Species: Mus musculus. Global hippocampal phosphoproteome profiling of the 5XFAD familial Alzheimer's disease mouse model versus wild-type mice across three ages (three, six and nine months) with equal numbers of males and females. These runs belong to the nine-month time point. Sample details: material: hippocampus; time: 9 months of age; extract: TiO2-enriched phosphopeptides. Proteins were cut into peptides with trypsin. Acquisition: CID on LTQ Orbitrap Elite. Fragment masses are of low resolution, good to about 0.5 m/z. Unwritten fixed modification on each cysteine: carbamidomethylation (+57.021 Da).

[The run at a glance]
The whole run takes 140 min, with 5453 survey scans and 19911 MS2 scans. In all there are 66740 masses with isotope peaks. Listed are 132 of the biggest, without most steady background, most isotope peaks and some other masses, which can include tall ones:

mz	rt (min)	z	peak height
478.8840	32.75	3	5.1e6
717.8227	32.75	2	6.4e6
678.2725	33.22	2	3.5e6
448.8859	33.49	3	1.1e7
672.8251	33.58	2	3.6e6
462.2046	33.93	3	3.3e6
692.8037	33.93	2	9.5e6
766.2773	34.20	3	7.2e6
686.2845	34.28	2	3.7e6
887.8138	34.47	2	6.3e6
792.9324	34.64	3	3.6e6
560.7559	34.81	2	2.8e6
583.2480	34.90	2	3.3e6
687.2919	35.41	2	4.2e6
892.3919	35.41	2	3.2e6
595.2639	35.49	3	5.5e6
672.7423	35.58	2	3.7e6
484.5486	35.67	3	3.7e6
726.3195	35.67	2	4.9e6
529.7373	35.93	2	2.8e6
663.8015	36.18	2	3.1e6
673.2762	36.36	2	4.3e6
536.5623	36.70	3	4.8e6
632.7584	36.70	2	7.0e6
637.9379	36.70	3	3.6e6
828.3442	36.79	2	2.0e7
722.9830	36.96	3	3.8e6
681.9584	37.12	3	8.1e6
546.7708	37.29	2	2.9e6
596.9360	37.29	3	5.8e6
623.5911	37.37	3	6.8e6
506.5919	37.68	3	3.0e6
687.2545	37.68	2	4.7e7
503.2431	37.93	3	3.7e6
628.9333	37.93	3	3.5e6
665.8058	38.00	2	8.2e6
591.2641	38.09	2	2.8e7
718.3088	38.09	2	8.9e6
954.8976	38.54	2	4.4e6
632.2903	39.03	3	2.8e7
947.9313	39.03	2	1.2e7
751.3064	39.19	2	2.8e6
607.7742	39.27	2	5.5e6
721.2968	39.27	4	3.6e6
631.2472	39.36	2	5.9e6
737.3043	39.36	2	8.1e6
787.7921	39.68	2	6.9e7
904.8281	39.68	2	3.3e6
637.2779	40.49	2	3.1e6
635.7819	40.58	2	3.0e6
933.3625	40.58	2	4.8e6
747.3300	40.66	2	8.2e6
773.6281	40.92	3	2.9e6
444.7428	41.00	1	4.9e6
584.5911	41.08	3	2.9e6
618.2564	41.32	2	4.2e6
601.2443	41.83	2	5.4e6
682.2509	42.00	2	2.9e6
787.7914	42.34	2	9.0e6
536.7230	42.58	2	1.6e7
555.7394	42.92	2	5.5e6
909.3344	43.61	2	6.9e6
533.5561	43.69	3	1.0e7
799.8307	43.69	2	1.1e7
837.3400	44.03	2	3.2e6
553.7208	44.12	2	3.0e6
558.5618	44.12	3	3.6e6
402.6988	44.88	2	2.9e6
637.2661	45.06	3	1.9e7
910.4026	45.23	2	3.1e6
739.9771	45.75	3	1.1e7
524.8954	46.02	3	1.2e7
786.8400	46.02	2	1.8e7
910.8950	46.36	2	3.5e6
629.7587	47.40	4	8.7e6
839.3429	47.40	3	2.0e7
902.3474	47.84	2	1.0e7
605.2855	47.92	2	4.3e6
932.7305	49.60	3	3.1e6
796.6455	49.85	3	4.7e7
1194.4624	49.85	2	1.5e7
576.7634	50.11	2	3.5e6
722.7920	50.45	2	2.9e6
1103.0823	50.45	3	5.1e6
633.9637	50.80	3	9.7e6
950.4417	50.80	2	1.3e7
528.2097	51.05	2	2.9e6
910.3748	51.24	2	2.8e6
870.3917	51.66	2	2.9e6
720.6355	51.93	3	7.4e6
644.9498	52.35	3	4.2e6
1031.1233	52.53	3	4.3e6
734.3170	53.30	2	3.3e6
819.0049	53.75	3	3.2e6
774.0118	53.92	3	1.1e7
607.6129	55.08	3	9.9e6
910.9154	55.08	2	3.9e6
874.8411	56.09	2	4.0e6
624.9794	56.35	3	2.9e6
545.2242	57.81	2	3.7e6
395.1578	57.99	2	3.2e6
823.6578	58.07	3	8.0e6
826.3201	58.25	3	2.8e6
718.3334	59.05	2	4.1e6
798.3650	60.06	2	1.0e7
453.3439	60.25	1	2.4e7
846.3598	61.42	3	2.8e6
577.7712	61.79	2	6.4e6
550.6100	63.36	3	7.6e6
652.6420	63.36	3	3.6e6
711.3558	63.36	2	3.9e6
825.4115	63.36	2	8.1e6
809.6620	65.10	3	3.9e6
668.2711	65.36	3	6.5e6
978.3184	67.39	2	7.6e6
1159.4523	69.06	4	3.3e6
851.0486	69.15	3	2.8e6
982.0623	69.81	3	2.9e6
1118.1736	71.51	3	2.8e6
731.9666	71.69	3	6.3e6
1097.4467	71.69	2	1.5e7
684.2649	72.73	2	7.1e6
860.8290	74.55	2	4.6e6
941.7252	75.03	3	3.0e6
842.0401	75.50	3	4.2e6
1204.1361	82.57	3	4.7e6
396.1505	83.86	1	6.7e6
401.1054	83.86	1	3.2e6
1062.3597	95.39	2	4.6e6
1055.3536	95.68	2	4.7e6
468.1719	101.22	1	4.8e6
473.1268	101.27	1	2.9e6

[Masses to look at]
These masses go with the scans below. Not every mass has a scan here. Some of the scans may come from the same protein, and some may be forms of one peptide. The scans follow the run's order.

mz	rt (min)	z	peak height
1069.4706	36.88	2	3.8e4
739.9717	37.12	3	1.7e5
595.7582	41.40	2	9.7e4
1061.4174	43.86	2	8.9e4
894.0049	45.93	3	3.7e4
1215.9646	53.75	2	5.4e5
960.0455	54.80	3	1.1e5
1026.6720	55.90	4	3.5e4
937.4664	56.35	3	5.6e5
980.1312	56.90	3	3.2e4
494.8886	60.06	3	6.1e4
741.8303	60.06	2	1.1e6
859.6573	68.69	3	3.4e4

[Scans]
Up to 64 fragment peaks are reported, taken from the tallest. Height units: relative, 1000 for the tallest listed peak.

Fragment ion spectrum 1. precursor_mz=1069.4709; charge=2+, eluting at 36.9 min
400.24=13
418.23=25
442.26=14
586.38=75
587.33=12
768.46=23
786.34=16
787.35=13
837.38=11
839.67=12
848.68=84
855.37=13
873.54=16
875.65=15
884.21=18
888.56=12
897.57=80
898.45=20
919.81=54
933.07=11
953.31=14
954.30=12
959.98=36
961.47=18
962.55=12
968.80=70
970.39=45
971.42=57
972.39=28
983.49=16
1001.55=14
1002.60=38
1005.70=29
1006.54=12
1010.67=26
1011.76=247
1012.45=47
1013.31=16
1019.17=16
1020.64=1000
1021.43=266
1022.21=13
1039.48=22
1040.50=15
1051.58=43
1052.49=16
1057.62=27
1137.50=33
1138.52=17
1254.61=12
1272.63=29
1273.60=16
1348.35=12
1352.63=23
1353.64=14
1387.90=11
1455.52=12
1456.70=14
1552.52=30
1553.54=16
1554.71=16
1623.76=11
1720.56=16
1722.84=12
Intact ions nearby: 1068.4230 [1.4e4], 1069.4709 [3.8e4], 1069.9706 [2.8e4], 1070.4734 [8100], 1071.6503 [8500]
Match: SDAAPAAS(ph)DSKPSSAEPAPSSK
Confidence in the match: about even, 45%
Could also be: SDAAPAASDSKPSS(ph)AEPAPSSK [less likely, 35%]; SDAAPAASDSKPS(ph)SAEPAPSSK [less likely, 5%]; SDAAPAASDS(ph)KPSSAEPAPSSK [less likely, 5%]
Localization is not certain.
Source protein: Brain acid soluble protein 1 (Basp1, Q91XV3)
Matched peaks for the leading candidate:
400.24=13 <?>
418.23=25 <y4>
442.26=14 <?>
586.38=75 <y6>
587.33=12 <y6 isotope>
768.46=23 <?>
786.34=16 <?>
787.35=13 <?>
837.38=11 <?>
839.67=12 <?>
848.68=84 <y18-H3PO4²⁺ or y17²⁺>
855.37=13 <b10-H3PO4>
873.54=16 <?>
875.65=15 <?>
884.21=18 <?>
888.56=12 <?>
897.57=80 <y18²⁺>
898.45=20 <?>
919.81=54 <y20-H3PO4²⁺>
933.07=11 <?>
953.31=14 <?>
954.30=12 <?>
959.98=36 <?>
961.47=18 <?>
962.55=12 <?>
968.80=70 <y20²⁺>
970.39=45 <?>
971.42=57 <?>
972.39=28 <?>
983.49=16 <b11-H3PO4>
1001.55=14 <?>
1002.60=38 <?>
1005.70=29 <?>
1006.54=12 <?>
1010.67=26 <?>
1011.76=247 <?>
1012.45=47 <?>
1013.31=16 <?>
1019.17=16 <?>
1020.64=1000 <parent-H3PO4²⁺>
1021.43=266 <?>
1022.21=13 <?>
1039.48=22 <y11-H2O>
1040.50=15 <?>
1051.58=43 <?>
1052.49=16 <?>
1057.62=27 <y11>
1137.50=33 <?>
1138.52=17 <?>
1254.61=12 <?>
1272.63=29 <y13>
1273.60=16 <y13 isotope>
1348.35=12 <?>
1352.63=23 <b14>
1353.64=14 <b14 isotope>
1387.90=11 <?>
1455.52=12 <?>
1456.70=14 <y15-H3PO4>
1552.52=30 <b16>
1553.54=16 <b16 isotope>
1554.71=16 <?>
1623.76=11 <?>
1720.56=16 <?>
1722.84=12 <?>

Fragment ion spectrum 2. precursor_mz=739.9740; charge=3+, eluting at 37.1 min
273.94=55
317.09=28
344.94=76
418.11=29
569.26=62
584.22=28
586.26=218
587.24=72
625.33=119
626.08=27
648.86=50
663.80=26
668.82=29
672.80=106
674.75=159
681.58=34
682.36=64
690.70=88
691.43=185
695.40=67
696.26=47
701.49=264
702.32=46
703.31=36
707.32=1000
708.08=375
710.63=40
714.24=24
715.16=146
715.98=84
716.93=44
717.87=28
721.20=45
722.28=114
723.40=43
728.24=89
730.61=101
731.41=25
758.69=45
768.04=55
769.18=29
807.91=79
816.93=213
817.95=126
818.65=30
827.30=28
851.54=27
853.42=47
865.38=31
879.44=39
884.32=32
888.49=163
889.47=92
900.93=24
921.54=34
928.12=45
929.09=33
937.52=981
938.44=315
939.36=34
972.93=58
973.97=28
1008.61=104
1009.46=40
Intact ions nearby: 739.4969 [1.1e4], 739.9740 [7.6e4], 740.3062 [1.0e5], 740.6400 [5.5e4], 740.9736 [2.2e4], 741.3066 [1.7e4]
Match: SDAAPAASDS(ph)KPSS(ph)AEPAPSSK
Confidence in the match: less likely, 30%
Could also be: SDAAPAASDS(ph)KPS(ph)SAEPAPSSK [less likely, 30%]; SDAAPAASDSKPS(ph)S(ph)AEPAPSSK [less likely, 15%]; SDAAPAAS(ph)DSKPSS(ph)AEPAPSSK [less likely, 10%]; other [less likely, 15%]
Localization is not certain.
Source protein: Brain acid soluble protein 1 (Basp1, Q91XV3)
Matched peaks for the leading candidate:
273.94=55 <b3>
317.09=28 <?>
344.94=76 <b4>
418.11=29 <y4>
569.26=62 <?>
584.22=28 <?>
586.26=218 <y6>
587.24=72 <y6 isotope>
625.33=119 <y18³⁺>
626.08=27 <?>
648.86=50 <?>
663.80=26 <?>
668.82=29 <?>
672.80=106 <y20³⁺>
674.75=159 <?>
681.58=34 <?>
682.36=64 <?>
690.70=88 <?>
691.43=185 <?>
695.40=67 <?>
696.26=47 <?>
701.49=264 <?>
702.32=46 <?>
703.31=36 <?>
707.32=1000 <parent-H3PO4³⁺>
708.08=375 <?>
710.63=40 <?>
714.24=24 <?>
715.16=146 <y7>
715.98=84 <y7 isotope>
716.93=44 <?>
717.87=28 <?>
721.20=45 <?>
722.28=114 <?>
723.40=43 <?>
728.24=89 <?>
730.61=101 <?>
731.41=25 <?>
758.69=45 <?>
768.04=55 <?>
769.18=29 <?>
807.91=79 <?>
816.93=213 <b16²⁺>
817.95=126 <?>
818.65=30 <?>
827.30=28 <?>
851.54=27 <?>
853.42=47 <y16²⁺>
865.38=31 <?>
879.44=39 <?>
884.32=32 <?>
888.49=163 <y18-H3PO4²⁺ or y17²⁺>
889.47=92 <?>
900.93=24 <?>
921.54=34 <?>
928.12=45 <?>
929.09=33 <?>
937.52=981 <y18²⁺>
938.44=315 <?>
939.36=34 <?>
972.93=58 <y19²⁺>
973.97=28 <?>
1008.61=104 <y20²⁺>
1009.46=40 <?>

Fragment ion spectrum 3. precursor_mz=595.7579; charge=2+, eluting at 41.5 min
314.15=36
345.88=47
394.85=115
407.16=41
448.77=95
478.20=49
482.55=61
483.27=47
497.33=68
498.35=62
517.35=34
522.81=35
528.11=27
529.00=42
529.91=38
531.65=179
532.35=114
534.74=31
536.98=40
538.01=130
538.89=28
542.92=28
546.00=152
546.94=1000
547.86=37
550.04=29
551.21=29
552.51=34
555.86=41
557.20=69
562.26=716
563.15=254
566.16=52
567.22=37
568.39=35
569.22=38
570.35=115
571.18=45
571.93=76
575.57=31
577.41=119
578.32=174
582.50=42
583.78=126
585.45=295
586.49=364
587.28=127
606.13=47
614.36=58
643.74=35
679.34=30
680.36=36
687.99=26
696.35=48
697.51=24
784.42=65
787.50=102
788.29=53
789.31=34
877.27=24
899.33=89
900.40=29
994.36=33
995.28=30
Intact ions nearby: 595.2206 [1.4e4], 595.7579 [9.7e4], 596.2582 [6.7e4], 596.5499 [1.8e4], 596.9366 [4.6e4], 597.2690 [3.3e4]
Match: GAYDAQGTLS(ph)K
Confidence in the match: highly likely, 95%
Source protein: Isoform 4 of Myelin basic protein (Mbp, P04370-4) (or a close relative)
Matched peaks:
314.15=36 <y2>
345.88=47 <?>
394.85=115 <?>
407.16=41 <b4>
448.77=95 <?>
478.20=49 <b5>
482.55=61 <?>
483.27=47 <?>
497.33=68 <?>
498.35=62 <?>
517.35=34 <?>
522.81=35 <?>
528.11=27 <?>
529.00=42 <?>
529.91=38 <?>
531.65=179 <y9²⁺>
532.35=114 <?>
534.74=31 <?>
536.98=40 <?>
538.01=130 <?>
538.89=28 <?>
542.92=28 <?>
546.00=152 <?>
546.94=1000 <parent-H3PO4²⁺>
547.86=37 <?>
550.04=29 <?>
551.21=29 <?>
552.51=34 <?>
555.86=41 <?>
557.20=69 <?>
562.26=716 <?>
563.15=254 <?>
566.16=52 <?>
567.22=37 <?>
568.39=35 <?>
569.22=38 <?>
570.35=115 <?>
571.18=45 <?>
571.93=76 <?>
575.57=31 <?>
577.41=119 <?>
578.32=174 <a6>
582.50=42 <?>
583.78=126 <?>
585.45=295 <y5>
586.49=364 <parent-H2O²⁺>
587.28=127 <?>
606.13=47 <?>
614.36=58 <?>
643.74=35 <?>
679.34=30 <?>
680.36=36 <?>
687.99=26 <?>
696.35=48 <y6-NH3>
697.51=24 <y6-NH3 isotope>
784.42=65 <y7>
787.50=102 <?>
788.29=53 <?>
789.31=34 <?>
877.27=24 <?>
899.33=89 <y8>
900.40=29 <y8 isotope>
994.36=33 <?>
995.28=30 <?>

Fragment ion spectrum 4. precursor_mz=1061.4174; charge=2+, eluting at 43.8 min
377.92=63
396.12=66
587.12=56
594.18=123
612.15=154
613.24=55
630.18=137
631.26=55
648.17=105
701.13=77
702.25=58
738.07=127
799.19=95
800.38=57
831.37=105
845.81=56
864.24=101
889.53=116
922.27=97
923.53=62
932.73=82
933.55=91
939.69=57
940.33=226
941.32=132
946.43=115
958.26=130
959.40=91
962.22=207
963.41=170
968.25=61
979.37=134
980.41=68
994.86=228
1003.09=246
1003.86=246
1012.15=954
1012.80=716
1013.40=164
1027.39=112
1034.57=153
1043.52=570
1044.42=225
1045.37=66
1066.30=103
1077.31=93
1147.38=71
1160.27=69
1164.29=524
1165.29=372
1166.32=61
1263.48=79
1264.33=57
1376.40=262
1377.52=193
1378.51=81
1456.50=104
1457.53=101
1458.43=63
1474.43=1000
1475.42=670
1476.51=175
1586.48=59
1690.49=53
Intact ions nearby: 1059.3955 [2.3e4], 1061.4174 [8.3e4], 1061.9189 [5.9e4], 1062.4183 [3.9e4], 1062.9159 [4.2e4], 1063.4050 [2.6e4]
Match: EGASSSEPNVSDYNS(ph)DNAAK
Confidence in the match: highly likely, 95%
Source protein: Diacylglycerol kinase gamma (Dgkg, Q91WG7)
Matched peaks:
377.92=63 <?>
396.12=66 <?>
587.12=56 <y6-H3PO4>
594.18=123 <?>
612.15=154 <?>
613.24=55 <?>
630.18=137 <b7-H2O>
631.26=55 <b7-H2O isotope>
648.17=105 <b7>
701.13=77 <y7-H3PO4>
702.25=58 <?>
738.07=127 <?>
799.19=95 <y7>
800.38=57 <y7 isotope>
831.37=105 <?>
845.81=56 <y15²⁺>
864.24=101 <y8-H3PO4>
889.53=116 <y16²⁺>
922.27=97 <?>
923.53=62 <?>
932.73=82 <y17²⁺>
933.55=91 <?>
939.69=57 <?>
940.33=226 <b10-H2O>
941.32=132 <b10-H2O isotope>
946.43=115 <?>
958.26=130 <b10>
959.40=91 <b10 isotope>
962.22=207 <y8>
963.41=170 <?>
968.25=61 <y18²⁺>
979.37=134 <y9-H3PO4>
980.41=68 <y9-H3PO4 isotope>
994.86=228 <?>
1003.09=246 <?>
1003.86=246 <?>
1012.15=954 <parent-H3PO4²⁺>
1012.80=716 <?>
1013.40=164 <?>
1027.39=112 <b11-H2O>
1034.57=153 <?>
1043.52=570 <?>
1044.42=225 <?>
1045.37=66 <?>
1066.30=103 <y10-H3PO4>
1077.31=93 <y9>
1147.38=71 <y10-NH3>
1160.27=69 <b12>
1164.29=524 <y10>
1165.29=372 <y10 isotope>
1166.32=61 <?>
1263.48=79 <y11>
1264.33=57 <y11 isotope>
1376.40=262 <y13-H3PO4>
1377.52=193 <?>
1378.51=81 <?>
1456.50=104 <y13-H2O>
1457.53=101 <y13-H2O isotope>
1458.43=63 <?>
1474.43=1000 <y13>
1475.42=670 <y13 isotope>
1476.51=175 <?>
1586.48=59 <?>
1690.49=53 <y15>

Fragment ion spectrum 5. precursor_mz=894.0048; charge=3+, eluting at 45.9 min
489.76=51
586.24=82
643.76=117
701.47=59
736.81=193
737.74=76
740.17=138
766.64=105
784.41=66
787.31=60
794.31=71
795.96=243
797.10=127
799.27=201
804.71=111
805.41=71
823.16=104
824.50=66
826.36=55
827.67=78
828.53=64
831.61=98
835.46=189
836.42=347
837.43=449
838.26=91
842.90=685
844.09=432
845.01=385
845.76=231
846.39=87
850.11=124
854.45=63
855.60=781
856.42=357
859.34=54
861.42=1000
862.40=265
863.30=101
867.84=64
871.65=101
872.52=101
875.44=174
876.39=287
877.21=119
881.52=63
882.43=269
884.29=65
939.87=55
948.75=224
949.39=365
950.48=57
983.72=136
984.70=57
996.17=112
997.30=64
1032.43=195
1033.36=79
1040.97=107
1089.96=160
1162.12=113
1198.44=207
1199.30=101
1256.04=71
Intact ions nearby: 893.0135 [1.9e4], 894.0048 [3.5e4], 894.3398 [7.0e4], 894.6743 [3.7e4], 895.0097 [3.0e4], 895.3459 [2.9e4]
Match: GLNGCDS(ph)PDPDADDSVGHSPESEDK
Confidence in the match: almost certain, 99%
Source protein: Myocyte-specific enhancer factor 2C (Mef2c, Q8CFN5)
Matched peaks:
489.76=51 <?>
586.24=82 <y11²⁺>
643.76=117 <y12²⁺>
701.47=59 <y13²⁺>
736.81=193 <y14²⁺>
737.74=76 <?>
740.17=138 <?>
766.64=105 <?>
784.41=66 <b7>
787.31=60 <?>
794.31=71 <y15²⁺>
795.96=243 <?>
797.10=127 <?>
799.27=201 <?>
804.71=111 <?>
805.41=71 <?>
823.16=104 <?>
824.50=66 <?>
826.36=55 <?>
827.67=78 <?>
828.53=64 <?>
831.61=98 <?>
835.46=189 <?>
836.42=347 <?>
837.43=449 <y23³⁺>
838.26=91 <?>
842.90=685 <y16²⁺>
844.09=432 <?>
845.01=385 <?>
845.76=231 <?>
846.39=87 <?>
850.11=124 <?>
854.45=63 <?>
855.60=781 <?>
856.42=357 <?>
859.34=54 <?>
861.42=1000 <parent-H3PO4³⁺>
862.40=265 <?>
863.30=101 <?>
867.84=64 <b17-H2O²⁺>
871.65=101 <?>
872.52=101 <?>
875.44=174 <?>
876.39=287 <?>
877.21=119 <?>
881.52=63 <?>
882.43=269 <?>
884.29=65 <?>
939.87=55 <?>
948.75=224 <?>
949.39=365 <y18²⁺>
950.48=57 <?>
983.72=136 <?>
984.70=57 <?>
996.17=112 <b9>
997.30=64 <b9 isotope>
1032.43=195 <y19²⁺>
1033.36=79 <?>
1040.97=107 <y20-H3PO4²⁺>
1089.96=160 <y20²⁺>
1162.12=113 <?>
1198.44=207 <y22²⁺>
1199.30=101 <?>
1256.04=71 <?>

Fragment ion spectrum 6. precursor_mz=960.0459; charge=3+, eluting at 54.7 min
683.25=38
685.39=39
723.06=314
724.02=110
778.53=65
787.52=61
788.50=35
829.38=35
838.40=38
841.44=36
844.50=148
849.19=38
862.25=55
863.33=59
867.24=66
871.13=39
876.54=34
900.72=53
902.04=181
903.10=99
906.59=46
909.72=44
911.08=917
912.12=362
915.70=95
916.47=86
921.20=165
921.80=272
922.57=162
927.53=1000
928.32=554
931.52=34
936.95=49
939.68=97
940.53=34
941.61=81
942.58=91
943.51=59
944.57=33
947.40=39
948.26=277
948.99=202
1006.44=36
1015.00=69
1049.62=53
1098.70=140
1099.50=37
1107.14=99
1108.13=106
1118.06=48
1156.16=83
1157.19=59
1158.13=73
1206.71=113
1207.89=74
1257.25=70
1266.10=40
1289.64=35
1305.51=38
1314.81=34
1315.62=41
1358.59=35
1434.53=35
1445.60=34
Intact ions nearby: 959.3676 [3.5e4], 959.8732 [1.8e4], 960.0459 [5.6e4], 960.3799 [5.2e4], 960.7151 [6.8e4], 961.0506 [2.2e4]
Match: YSDTTDS(ph)DPENEPFDEDQHSQITK
Confidence in the match: highly likely, 95%
Source protein: Phosphatidylinositol 3,4,5-trisphosphate 3-phosphatase and dual-specificity protein phosphatase PTEN (Pten, O08586)
Matched peaks:
683.25=38 <b6>
685.39=39 <?>
723.06=314 <y12²⁺>
724.02=110 <?>
778.53=65 <?>
787.52=61 <y13²⁺>
788.50=35 <?>
829.38=35 <?>
838.40=38 <?>
841.44=36 <y7>
844.50=148 <y14²⁺>
849.19=38 <?>
862.25=55 <?>
863.33=59 <?>
867.24=66 <b8-H3PO4>
871.13=39 <?>
876.54=34 <?>
900.72=53 <?>
902.04=181 <?>
903.10=99 <?>
906.59=46 <?>
909.72=44 <?>
911.08=917 <?>
912.12=362 <?>
915.70=95 <?>
916.47=86 <?>
921.20=165 <?>
921.80=272 <?>
922.57=162 <?>
927.53=1000 <parent-H3PO4³⁺>
928.32=554 <?>
931.52=34 <?>
936.95=49 <?>
939.68=97 <?>
940.53=34 <?>
941.61=81 <?>
942.58=91 <?>
943.51=59 <?>
944.57=33 <?>
947.40=39 <?>
948.26=277 <?>
948.99=202 <?>
1006.44=36 <?>
1015.00=69 <y17²⁺>
1049.62=53 <y18-H3PO4²⁺>
1098.70=140 <y18²⁺>
1099.50=37 <?>
1107.14=99 <y19-H3PO4²⁺>
1108.13=106 <?>
1118.06=48 <?>
1156.16=83 <y19²⁺>
1157.19=59 <?>
1158.13=73 <?>
1206.71=113 <y20²⁺>
1207.89=74 <?>
1257.25=70 <y21²⁺>
1266.10=40 <?>
1289.64=35 <?>
1305.51=38 <?>
1314.81=34 <?>
1315.62=41 <?>
1358.59=35 <?>
1434.53=35 <b12>
1445.60=34 <?>

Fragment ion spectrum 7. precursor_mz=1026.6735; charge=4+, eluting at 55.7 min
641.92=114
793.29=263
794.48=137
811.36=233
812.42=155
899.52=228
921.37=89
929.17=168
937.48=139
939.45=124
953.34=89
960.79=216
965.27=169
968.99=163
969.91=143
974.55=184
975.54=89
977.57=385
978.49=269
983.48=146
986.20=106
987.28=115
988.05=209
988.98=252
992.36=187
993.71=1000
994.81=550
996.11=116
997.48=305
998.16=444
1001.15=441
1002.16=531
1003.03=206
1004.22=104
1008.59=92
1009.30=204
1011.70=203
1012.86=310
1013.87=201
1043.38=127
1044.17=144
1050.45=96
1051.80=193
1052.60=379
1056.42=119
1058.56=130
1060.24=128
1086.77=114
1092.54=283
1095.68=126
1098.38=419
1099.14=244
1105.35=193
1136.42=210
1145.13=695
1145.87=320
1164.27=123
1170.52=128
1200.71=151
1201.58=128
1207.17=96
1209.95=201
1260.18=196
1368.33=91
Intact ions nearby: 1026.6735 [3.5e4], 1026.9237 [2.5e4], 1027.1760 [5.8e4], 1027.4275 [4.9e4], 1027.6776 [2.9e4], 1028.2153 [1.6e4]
Match: FTGYQTIQQQSSSETEGEGGNTADAS(ph)SEEEGDRVEDGK
Confidence in the match: about even, 40%
Could also be: FTGYQTIQQQSSSETEGEGGNTADASS(ph)EEEGDRVEDGK [about even, 40%]; FTGYQTIQQQSSSETEGEGGNT(ph)ADASSEEEGDRVEDGK [less likely, 5%]; other [less likely, 15%]
Localization is not certain.
Source protein: Hepatoma-derived growth factor-related protein 3 (Hdgfl3, Q9JMG7)
Matched peaks for the leading candidate:
641.92=114 <?>
793.29=263 <?>
794.48=137 <?>
811.36=233 <b7>
812.42=155 <b7 isotope>
899.52=228 <?>
921.37=89 <b8-H2O>
929.17=168 <?>
937.48=139 <?>
939.45=124 <b8>
953.34=89 <?>
960.79=216 <?>
965.27=169 <?>
968.99=163 <?>
969.91=143 <?>
974.55=184 <?>
975.54=89 <?>
977.57=385 <?>
978.49=269 <?>
983.48=146 <?>
986.20=106 <?>
987.28=115 <?>
988.05=209 <?>
988.98=252 <?>
992.36=187 <?>
993.71=1000 <?>
994.81=550 <?>
996.11=116 <?>
997.48=305 <?>
998.16=444 <?>
1001.15=441 <?>
1002.16=531 <parent-H3PO4⁴⁺>
1003.03=206 <?>
1004.22=104 <?>
1008.59=92 <?>
1009.30=204 <?>
1011.70=203 <?>
1012.86=310 <?>
1013.87=201 <?>
1043.38=127 <?>
1044.17=144 <?>
1050.45=96 <?>
1051.80=193 <?>
1052.60=379 <?>
1056.42=119 <?>
1058.56=130 <b20²⁺>
1060.24=128 <?>
1086.77=114 <?>
1092.54=283 <?>
1095.68=126 <?>
1098.38=419 <?>
1099.14=244 <?>
1105.35=193 <?>
1136.42=210 <?>
1145.13=695 <y22²⁺>
1145.87=320 <?>
1164.27=123 <?>
1170.52=128 <?>
1200.71=151 <?>
1201.58=128 <?>
1207.17=96 <?>
1209.95=201 <?>
1260.18=196 <y24²⁺>
1368.33=91 <y26²⁺>

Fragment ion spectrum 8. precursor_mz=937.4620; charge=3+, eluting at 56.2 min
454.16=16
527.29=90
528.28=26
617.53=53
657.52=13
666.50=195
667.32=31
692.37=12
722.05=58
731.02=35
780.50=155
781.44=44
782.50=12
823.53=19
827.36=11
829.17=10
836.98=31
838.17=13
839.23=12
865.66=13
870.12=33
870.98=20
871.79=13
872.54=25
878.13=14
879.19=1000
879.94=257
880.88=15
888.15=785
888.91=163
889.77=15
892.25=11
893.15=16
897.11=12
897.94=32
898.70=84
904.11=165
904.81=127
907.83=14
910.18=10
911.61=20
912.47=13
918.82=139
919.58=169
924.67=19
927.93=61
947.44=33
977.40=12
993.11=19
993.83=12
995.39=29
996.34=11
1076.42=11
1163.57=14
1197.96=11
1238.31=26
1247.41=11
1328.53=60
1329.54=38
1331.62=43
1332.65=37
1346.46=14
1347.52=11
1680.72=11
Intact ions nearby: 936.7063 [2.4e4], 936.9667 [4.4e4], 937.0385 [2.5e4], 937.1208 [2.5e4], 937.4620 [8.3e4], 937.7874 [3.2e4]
Match: APAPAAPAAAEPQAEAPAAAASS(ph)EQSVAVK picked at isotope +1
Confidence in the match: less likely, 25%
Could also be: APAPAAPAAAEPQAEAPAAAASSEQS(ph)VAVK picked at isotope +1 [less likely, 20%]; APAPAAPAAAEPQAEAPAAAAS(ph)SEQSVAVK picked at isotope +1 [less likely, 10%]; LLNLYIKRAQTTNSNSSSSSDVSTHS [less likely, 5%]; other [about even, 40%]
Source protein: Brain acid soluble protein 1 (Basp1, Q91XV3), if the peptide is right
Matched peaks for the leading candidate:
454.16=16 <?>
527.29=90 <?>
528.28=26 <?>
617.53=53 <?>
657.52=13 <?>
666.50=195 <?>
667.32=31 <?>
692.37=12 <?>
722.05=58 <?>
731.02=35 <?>
780.50=155 <?>
781.44=44 <?>
782.50=12 <?>
823.53=19 <?>
827.36=11 <?>
829.17=10 <?>
836.98=31 <?>
838.17=13 <?>
839.23=12 <?>
865.66=13 <?>
870.12=33 <?>
870.98=20 <?>
871.79=13 <?>
872.54=25 <?>
878.13=14 <?>
879.19=1000 <?>
879.94=257 <?>
880.88=15 <?>
888.15=785 <?>
888.91=163 <?>
889.77=15 <?>
892.25=11 <?>
893.15=16 <?>
897.11=12 <?>
897.94=32 <?>
898.70=84 <b21²⁺>
904.11=165 <?>
904.81=127 <parent-H3PO4³⁺>
907.83=14 <?>
910.18=10 <?>
911.61=20 <?>
912.47=13 <?>
918.82=139 <?>
919.58=169 <?>
924.67=19 <?>
927.93=61 <?>
947.44=33 <?>
977.40=12 <?>
993.11=19 <?>
993.83=12 <?>
995.39=29 <?>
996.34=11 <?>
1076.42=11 <?>
1163.57=14 <?>
1197.96=11 <?>
1238.31=26 <b27-H2O²⁺>
1247.41=11 <?>
1328.53=60 <?>
1329.54=38 <?>
1331.62=43 <?>
1332.65=37 <?>
1346.46=14 <?>
1347.52=11 <?>
1680.72=11 <?>

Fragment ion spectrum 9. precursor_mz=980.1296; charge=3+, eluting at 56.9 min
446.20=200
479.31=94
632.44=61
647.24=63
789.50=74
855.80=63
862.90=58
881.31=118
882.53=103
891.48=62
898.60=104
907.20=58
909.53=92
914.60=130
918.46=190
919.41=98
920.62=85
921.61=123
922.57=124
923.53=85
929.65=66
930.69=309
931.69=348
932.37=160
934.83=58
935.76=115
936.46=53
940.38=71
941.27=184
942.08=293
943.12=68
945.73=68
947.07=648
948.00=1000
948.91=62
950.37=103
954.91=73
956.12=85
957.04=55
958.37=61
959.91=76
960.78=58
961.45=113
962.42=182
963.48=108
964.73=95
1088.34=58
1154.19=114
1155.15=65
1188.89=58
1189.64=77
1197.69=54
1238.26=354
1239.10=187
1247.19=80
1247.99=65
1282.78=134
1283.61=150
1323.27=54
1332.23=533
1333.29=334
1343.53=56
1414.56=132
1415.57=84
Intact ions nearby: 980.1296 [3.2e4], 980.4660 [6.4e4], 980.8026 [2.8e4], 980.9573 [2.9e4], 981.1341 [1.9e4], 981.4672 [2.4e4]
Match: APAPAAPAAAEPQAEAPAAAASS(ph)EQSVAVKE
Confidence in the match: more likely than not, 65%
Could also be: APAPAAPAAAEPQAEAPAAAAS(ph)SEQSVAVKE [less likely, 20%]; other [less likely, 15%]
Localization is not certain.
Source protein: Brain acid soluble protein 1 (Basp1, Q91XV3)
Matched peaks for the leading candidate:
446.20=200 <y4>
479.31=94 <b6>
632.44=61 <y6>
647.24=63 <b8>
789.50=74 <?>
855.80=63 <?>
862.90=58 <?>
881.31=118 <?>
882.53=103 <?>
891.48=62 <?>
898.60=104 <y18²⁺ or b21²⁺>
907.20=58 <?>
909.53=92 <?>
914.60=130 <?>
918.46=190 <b11>
919.41=98 <b11 isotope>
920.62=85 <?>
921.61=123 <?>
922.57=124 <?>
923.53=85 <?>
929.65=66 <?>
930.69=309 <?>
931.69=348 <?>
932.37=160 <?>
934.83=58 <?>
935.76=115 <?>
936.46=53 <?>
940.38=71 <?>
941.27=184 <?>
942.08=293 <b22²⁺>
943.12=68 <?>
945.73=68 <?>
947.07=648 <parent-H3PO4³⁺>
948.00=1000 <?>
948.91=62 <?>
950.37=103 <?>
954.91=73 <?>
956.12=85 <?>
957.04=55 <?>
958.37=61 <y9-H3PO4>
959.91=76 <?>
960.78=58 <?>
961.45=113 <?>
962.42=182 <y19²⁺>
963.48=108 <?>
964.73=95 <?>
1088.34=58 <?>
1154.19=114 <b25²⁺>
1155.15=65 <?>
1188.89=58 <?>
1189.64=77 <?>
1197.69=54 <?>
1238.26=354 <b27-H2O²⁺>
1239.10=187 <?>
1247.19=80 <b27²⁺>
1247.99=65 <?>
1282.78=134 <b28²⁺>
1283.61=150 <b29-H3PO4²⁺>
1323.27=54 <b29-H2O²⁺>
1332.23=533 <b29²⁺>
1333.29=334 <?>
1343.53=56 <b15>
1414.56=132 <b16>
1415.57=84 <b16 isotope>

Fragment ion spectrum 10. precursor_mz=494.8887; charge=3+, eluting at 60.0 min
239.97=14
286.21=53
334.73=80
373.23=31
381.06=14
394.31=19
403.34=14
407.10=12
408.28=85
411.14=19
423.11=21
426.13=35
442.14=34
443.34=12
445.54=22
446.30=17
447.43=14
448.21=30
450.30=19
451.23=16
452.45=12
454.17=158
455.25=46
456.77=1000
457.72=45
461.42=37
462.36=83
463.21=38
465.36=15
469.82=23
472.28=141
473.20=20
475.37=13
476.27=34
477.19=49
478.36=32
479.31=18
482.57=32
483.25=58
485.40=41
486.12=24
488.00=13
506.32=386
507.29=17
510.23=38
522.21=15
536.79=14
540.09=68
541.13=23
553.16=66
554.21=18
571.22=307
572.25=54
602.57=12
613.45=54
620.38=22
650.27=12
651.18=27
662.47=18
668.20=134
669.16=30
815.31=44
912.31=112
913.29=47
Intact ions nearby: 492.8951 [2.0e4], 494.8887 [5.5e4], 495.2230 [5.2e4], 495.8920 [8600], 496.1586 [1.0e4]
Match: EQDVVPFQES(ph)PK
Confidence in the match: almost certain, 99%
Source protein: SH3 and multiple ankyrin repeat domains protein 1 (Shank1, D3YZU5)
Matched peaks:
239.97=14 <?>
286.21=53 <?>
334.73=80 <?>
373.23=31 <?>
381.06=14 <?>
394.31=19 <?>
403.34=14 <?>
407.10=12 <?>
408.28=85 <y6²⁺ or b7²⁺>
411.14=19 <?>
423.11=21 <?>
426.13=35 <?>
442.14=34 <y4-H3PO4>
443.34=12 <?>
445.54=22 <?>
446.30=17 <?>
447.43=14 <?>
448.21=30 <?>
450.30=19 <?>
451.23=16 <?>
452.45=12 <?>
454.17=158 <b4-H2O>
455.25=46 <b4-H2O isotope>
456.77=1000 <y7²⁺>
457.72=45 <?>
461.42=37 <?>
462.36=83 <parent-H3PO4³⁺>
463.21=38 <?>
465.36=15 <?>
469.82=23 <?>
472.28=141 <b8²⁺ or b4>
473.20=20 <?>
475.37=13 <?>
476.27=34 <?>
477.19=49 <?>
478.36=32 <?>
479.31=18 <?>
482.57=32 <?>
483.25=58 <?>
485.40=41 <?>
486.12=24 <?>
488.00=13 <?>
506.32=386 <y8²⁺>
507.29=17 <?>
510.23=38 <?>
522.21=15 <?>
536.79=14 <?>
540.09=68 <y4>
541.13=23 <y4 isotope>
553.16=66 <b5-H2O>
554.21=18 <b5-H2O isotope>
571.22=307 <b5>
572.25=54 <b5 isotope>
602.57=12 <?>
613.45=54 <y10²⁺>
620.38=22 <?>
650.27=12 <?>
651.18=27 <?>
662.47=18 <?>
668.20=134 <y5>
669.16=30 <y5 isotope>
815.31=44 <?>
912.31=112 <y7>
913.29=47 <y7 isotope>

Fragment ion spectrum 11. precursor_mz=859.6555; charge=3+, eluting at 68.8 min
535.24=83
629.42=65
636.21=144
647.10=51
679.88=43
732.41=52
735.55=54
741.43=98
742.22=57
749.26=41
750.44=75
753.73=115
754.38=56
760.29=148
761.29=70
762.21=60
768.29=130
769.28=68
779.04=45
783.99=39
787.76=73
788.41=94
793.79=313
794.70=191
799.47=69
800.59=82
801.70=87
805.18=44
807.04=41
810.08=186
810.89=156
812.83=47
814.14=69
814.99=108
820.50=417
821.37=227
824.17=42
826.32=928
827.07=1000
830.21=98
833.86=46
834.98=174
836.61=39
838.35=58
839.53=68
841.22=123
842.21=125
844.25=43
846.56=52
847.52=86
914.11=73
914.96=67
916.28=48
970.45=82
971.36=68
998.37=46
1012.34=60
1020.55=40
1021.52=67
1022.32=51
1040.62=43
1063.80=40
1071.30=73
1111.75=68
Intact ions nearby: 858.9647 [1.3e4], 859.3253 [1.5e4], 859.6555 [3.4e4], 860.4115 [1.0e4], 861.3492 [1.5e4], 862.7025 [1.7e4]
Match: LS(ph)DGEYIS(ph)DGEEGEDAITGDTDK picked at isotope +1
Confidence in the match: highly likely, 85%
Could also be: other [less likely, 15%]
Source protein: 480-kDa ankyrinG (Ank3, W6PPR4)
Matched peaks:
535.24=83 <y5>
629.42=65 <?>
636.21=144 <y6>
647.10=51 <?>
679.88=43 <?>
732.41=52 <?>
735.55=54 <?>
741.43=98 <?>
742.22=57 <?>
749.26=41 <y7>
750.44=75 <?>
753.73=115 <?>
754.38=56 <?>
760.29=148 <b7-H3PO4>
761.29=70 <b7-H3PO4 isotope>
762.21=60 <?>
768.29=130 <?>
769.28=68 <?>
779.04=45 <?>
783.99=39 <?>
787.76=73 <?>
788.41=94 <?>
793.79=313 <?>
794.70=191 <?>
799.47=69 <?>
800.59=82 <?>
801.70=87 <?>
805.18=44 <?>
807.04=41 <?>
810.08=186 <?>
810.89=156 <?>
812.83=47 <?>
814.14=69 <?>
814.99=108 <?>
820.50=417 <y8>
821.37=227 <?>
824.17=42 <?>
826.32=928 <?>
827.07=1000 <parent-H3PO4³⁺>
830.21=98 <b15-H3PO4²⁺ or a7>
833.86=46 <?>
834.98=174 <?>
836.61=39 <?>
838.35=58 <?>
839.53=68 <?>
841.22=123 <?>
842.21=125 <?>
844.25=43 <?>
846.56=52 <?>
847.52=86 <?>
914.11=73 <?>
914.96=67 <?>
916.28=48 <?>
970.45=82 <?>
971.36=68 <?>
998.37=46 <?>
1012.34=60 <?>
1020.55=40 <?>
1021.52=67 <?>
1022.32=51 <?>
1040.62=43 <?>
1063.80=40 <?>
1071.30=73 <?>
1111.75=68 <?>

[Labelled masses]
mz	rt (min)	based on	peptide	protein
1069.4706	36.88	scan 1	SDAAPAAS(ph)DSKPSSAEPAPSSK (site uncertain)	Basp1
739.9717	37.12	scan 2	SDAAPAASDS(ph)KPSS(ph)AEPAPSSK (site uncertain)	Basp1
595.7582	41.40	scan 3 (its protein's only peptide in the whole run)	GAYDAQGTLS(ph)K	Mbp (or a close relative) (rests on one peptide)
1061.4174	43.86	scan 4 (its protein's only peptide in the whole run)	EGASSSEPNVSDYNS(ph)DNAAK	Dgkg (rests on one peptide)
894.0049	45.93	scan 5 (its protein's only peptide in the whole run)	GLNGCDS(ph)PDPDADDSVGHSPESEDK	Mef2c (rests on one peptide)
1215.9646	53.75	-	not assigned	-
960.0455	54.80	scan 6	YSDTTDS(ph)DPENEPFDEDQHSQITK	Pten
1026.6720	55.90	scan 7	FTGYQTIQQQSSSETEGEGGNTADAS(ph)SEEEGDRVEDGK (site uncertain)	Hdgfl3
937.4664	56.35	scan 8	APAPAAPAAAEPQAEAPAAAASS(ph)EQSVAVK picked at isotope +1 (only a guess)	Basp1, if the peptide is right
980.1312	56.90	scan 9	APAPAAPAAAEPQAEAPAAAASS(ph)EQSVAVKE (site uncertain)	Basp1
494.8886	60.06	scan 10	EQDVVPFQES(ph)PK	Shank1
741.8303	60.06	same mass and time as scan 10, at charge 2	EQDVVPFQES(ph)PK	Shank1
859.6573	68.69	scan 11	LS(ph)DGEYIS(ph)DGEEGEDAITGDTDK picked at isotope +1	Ank3

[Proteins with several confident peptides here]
- Scans 1, 2 and 9: 2 peptides of Brain acid soluble protein 1 (Basp1, Q91XV3). These scans cover residues 160-181 and 196-226 of its 226 residues. Scan 8 may belong here too.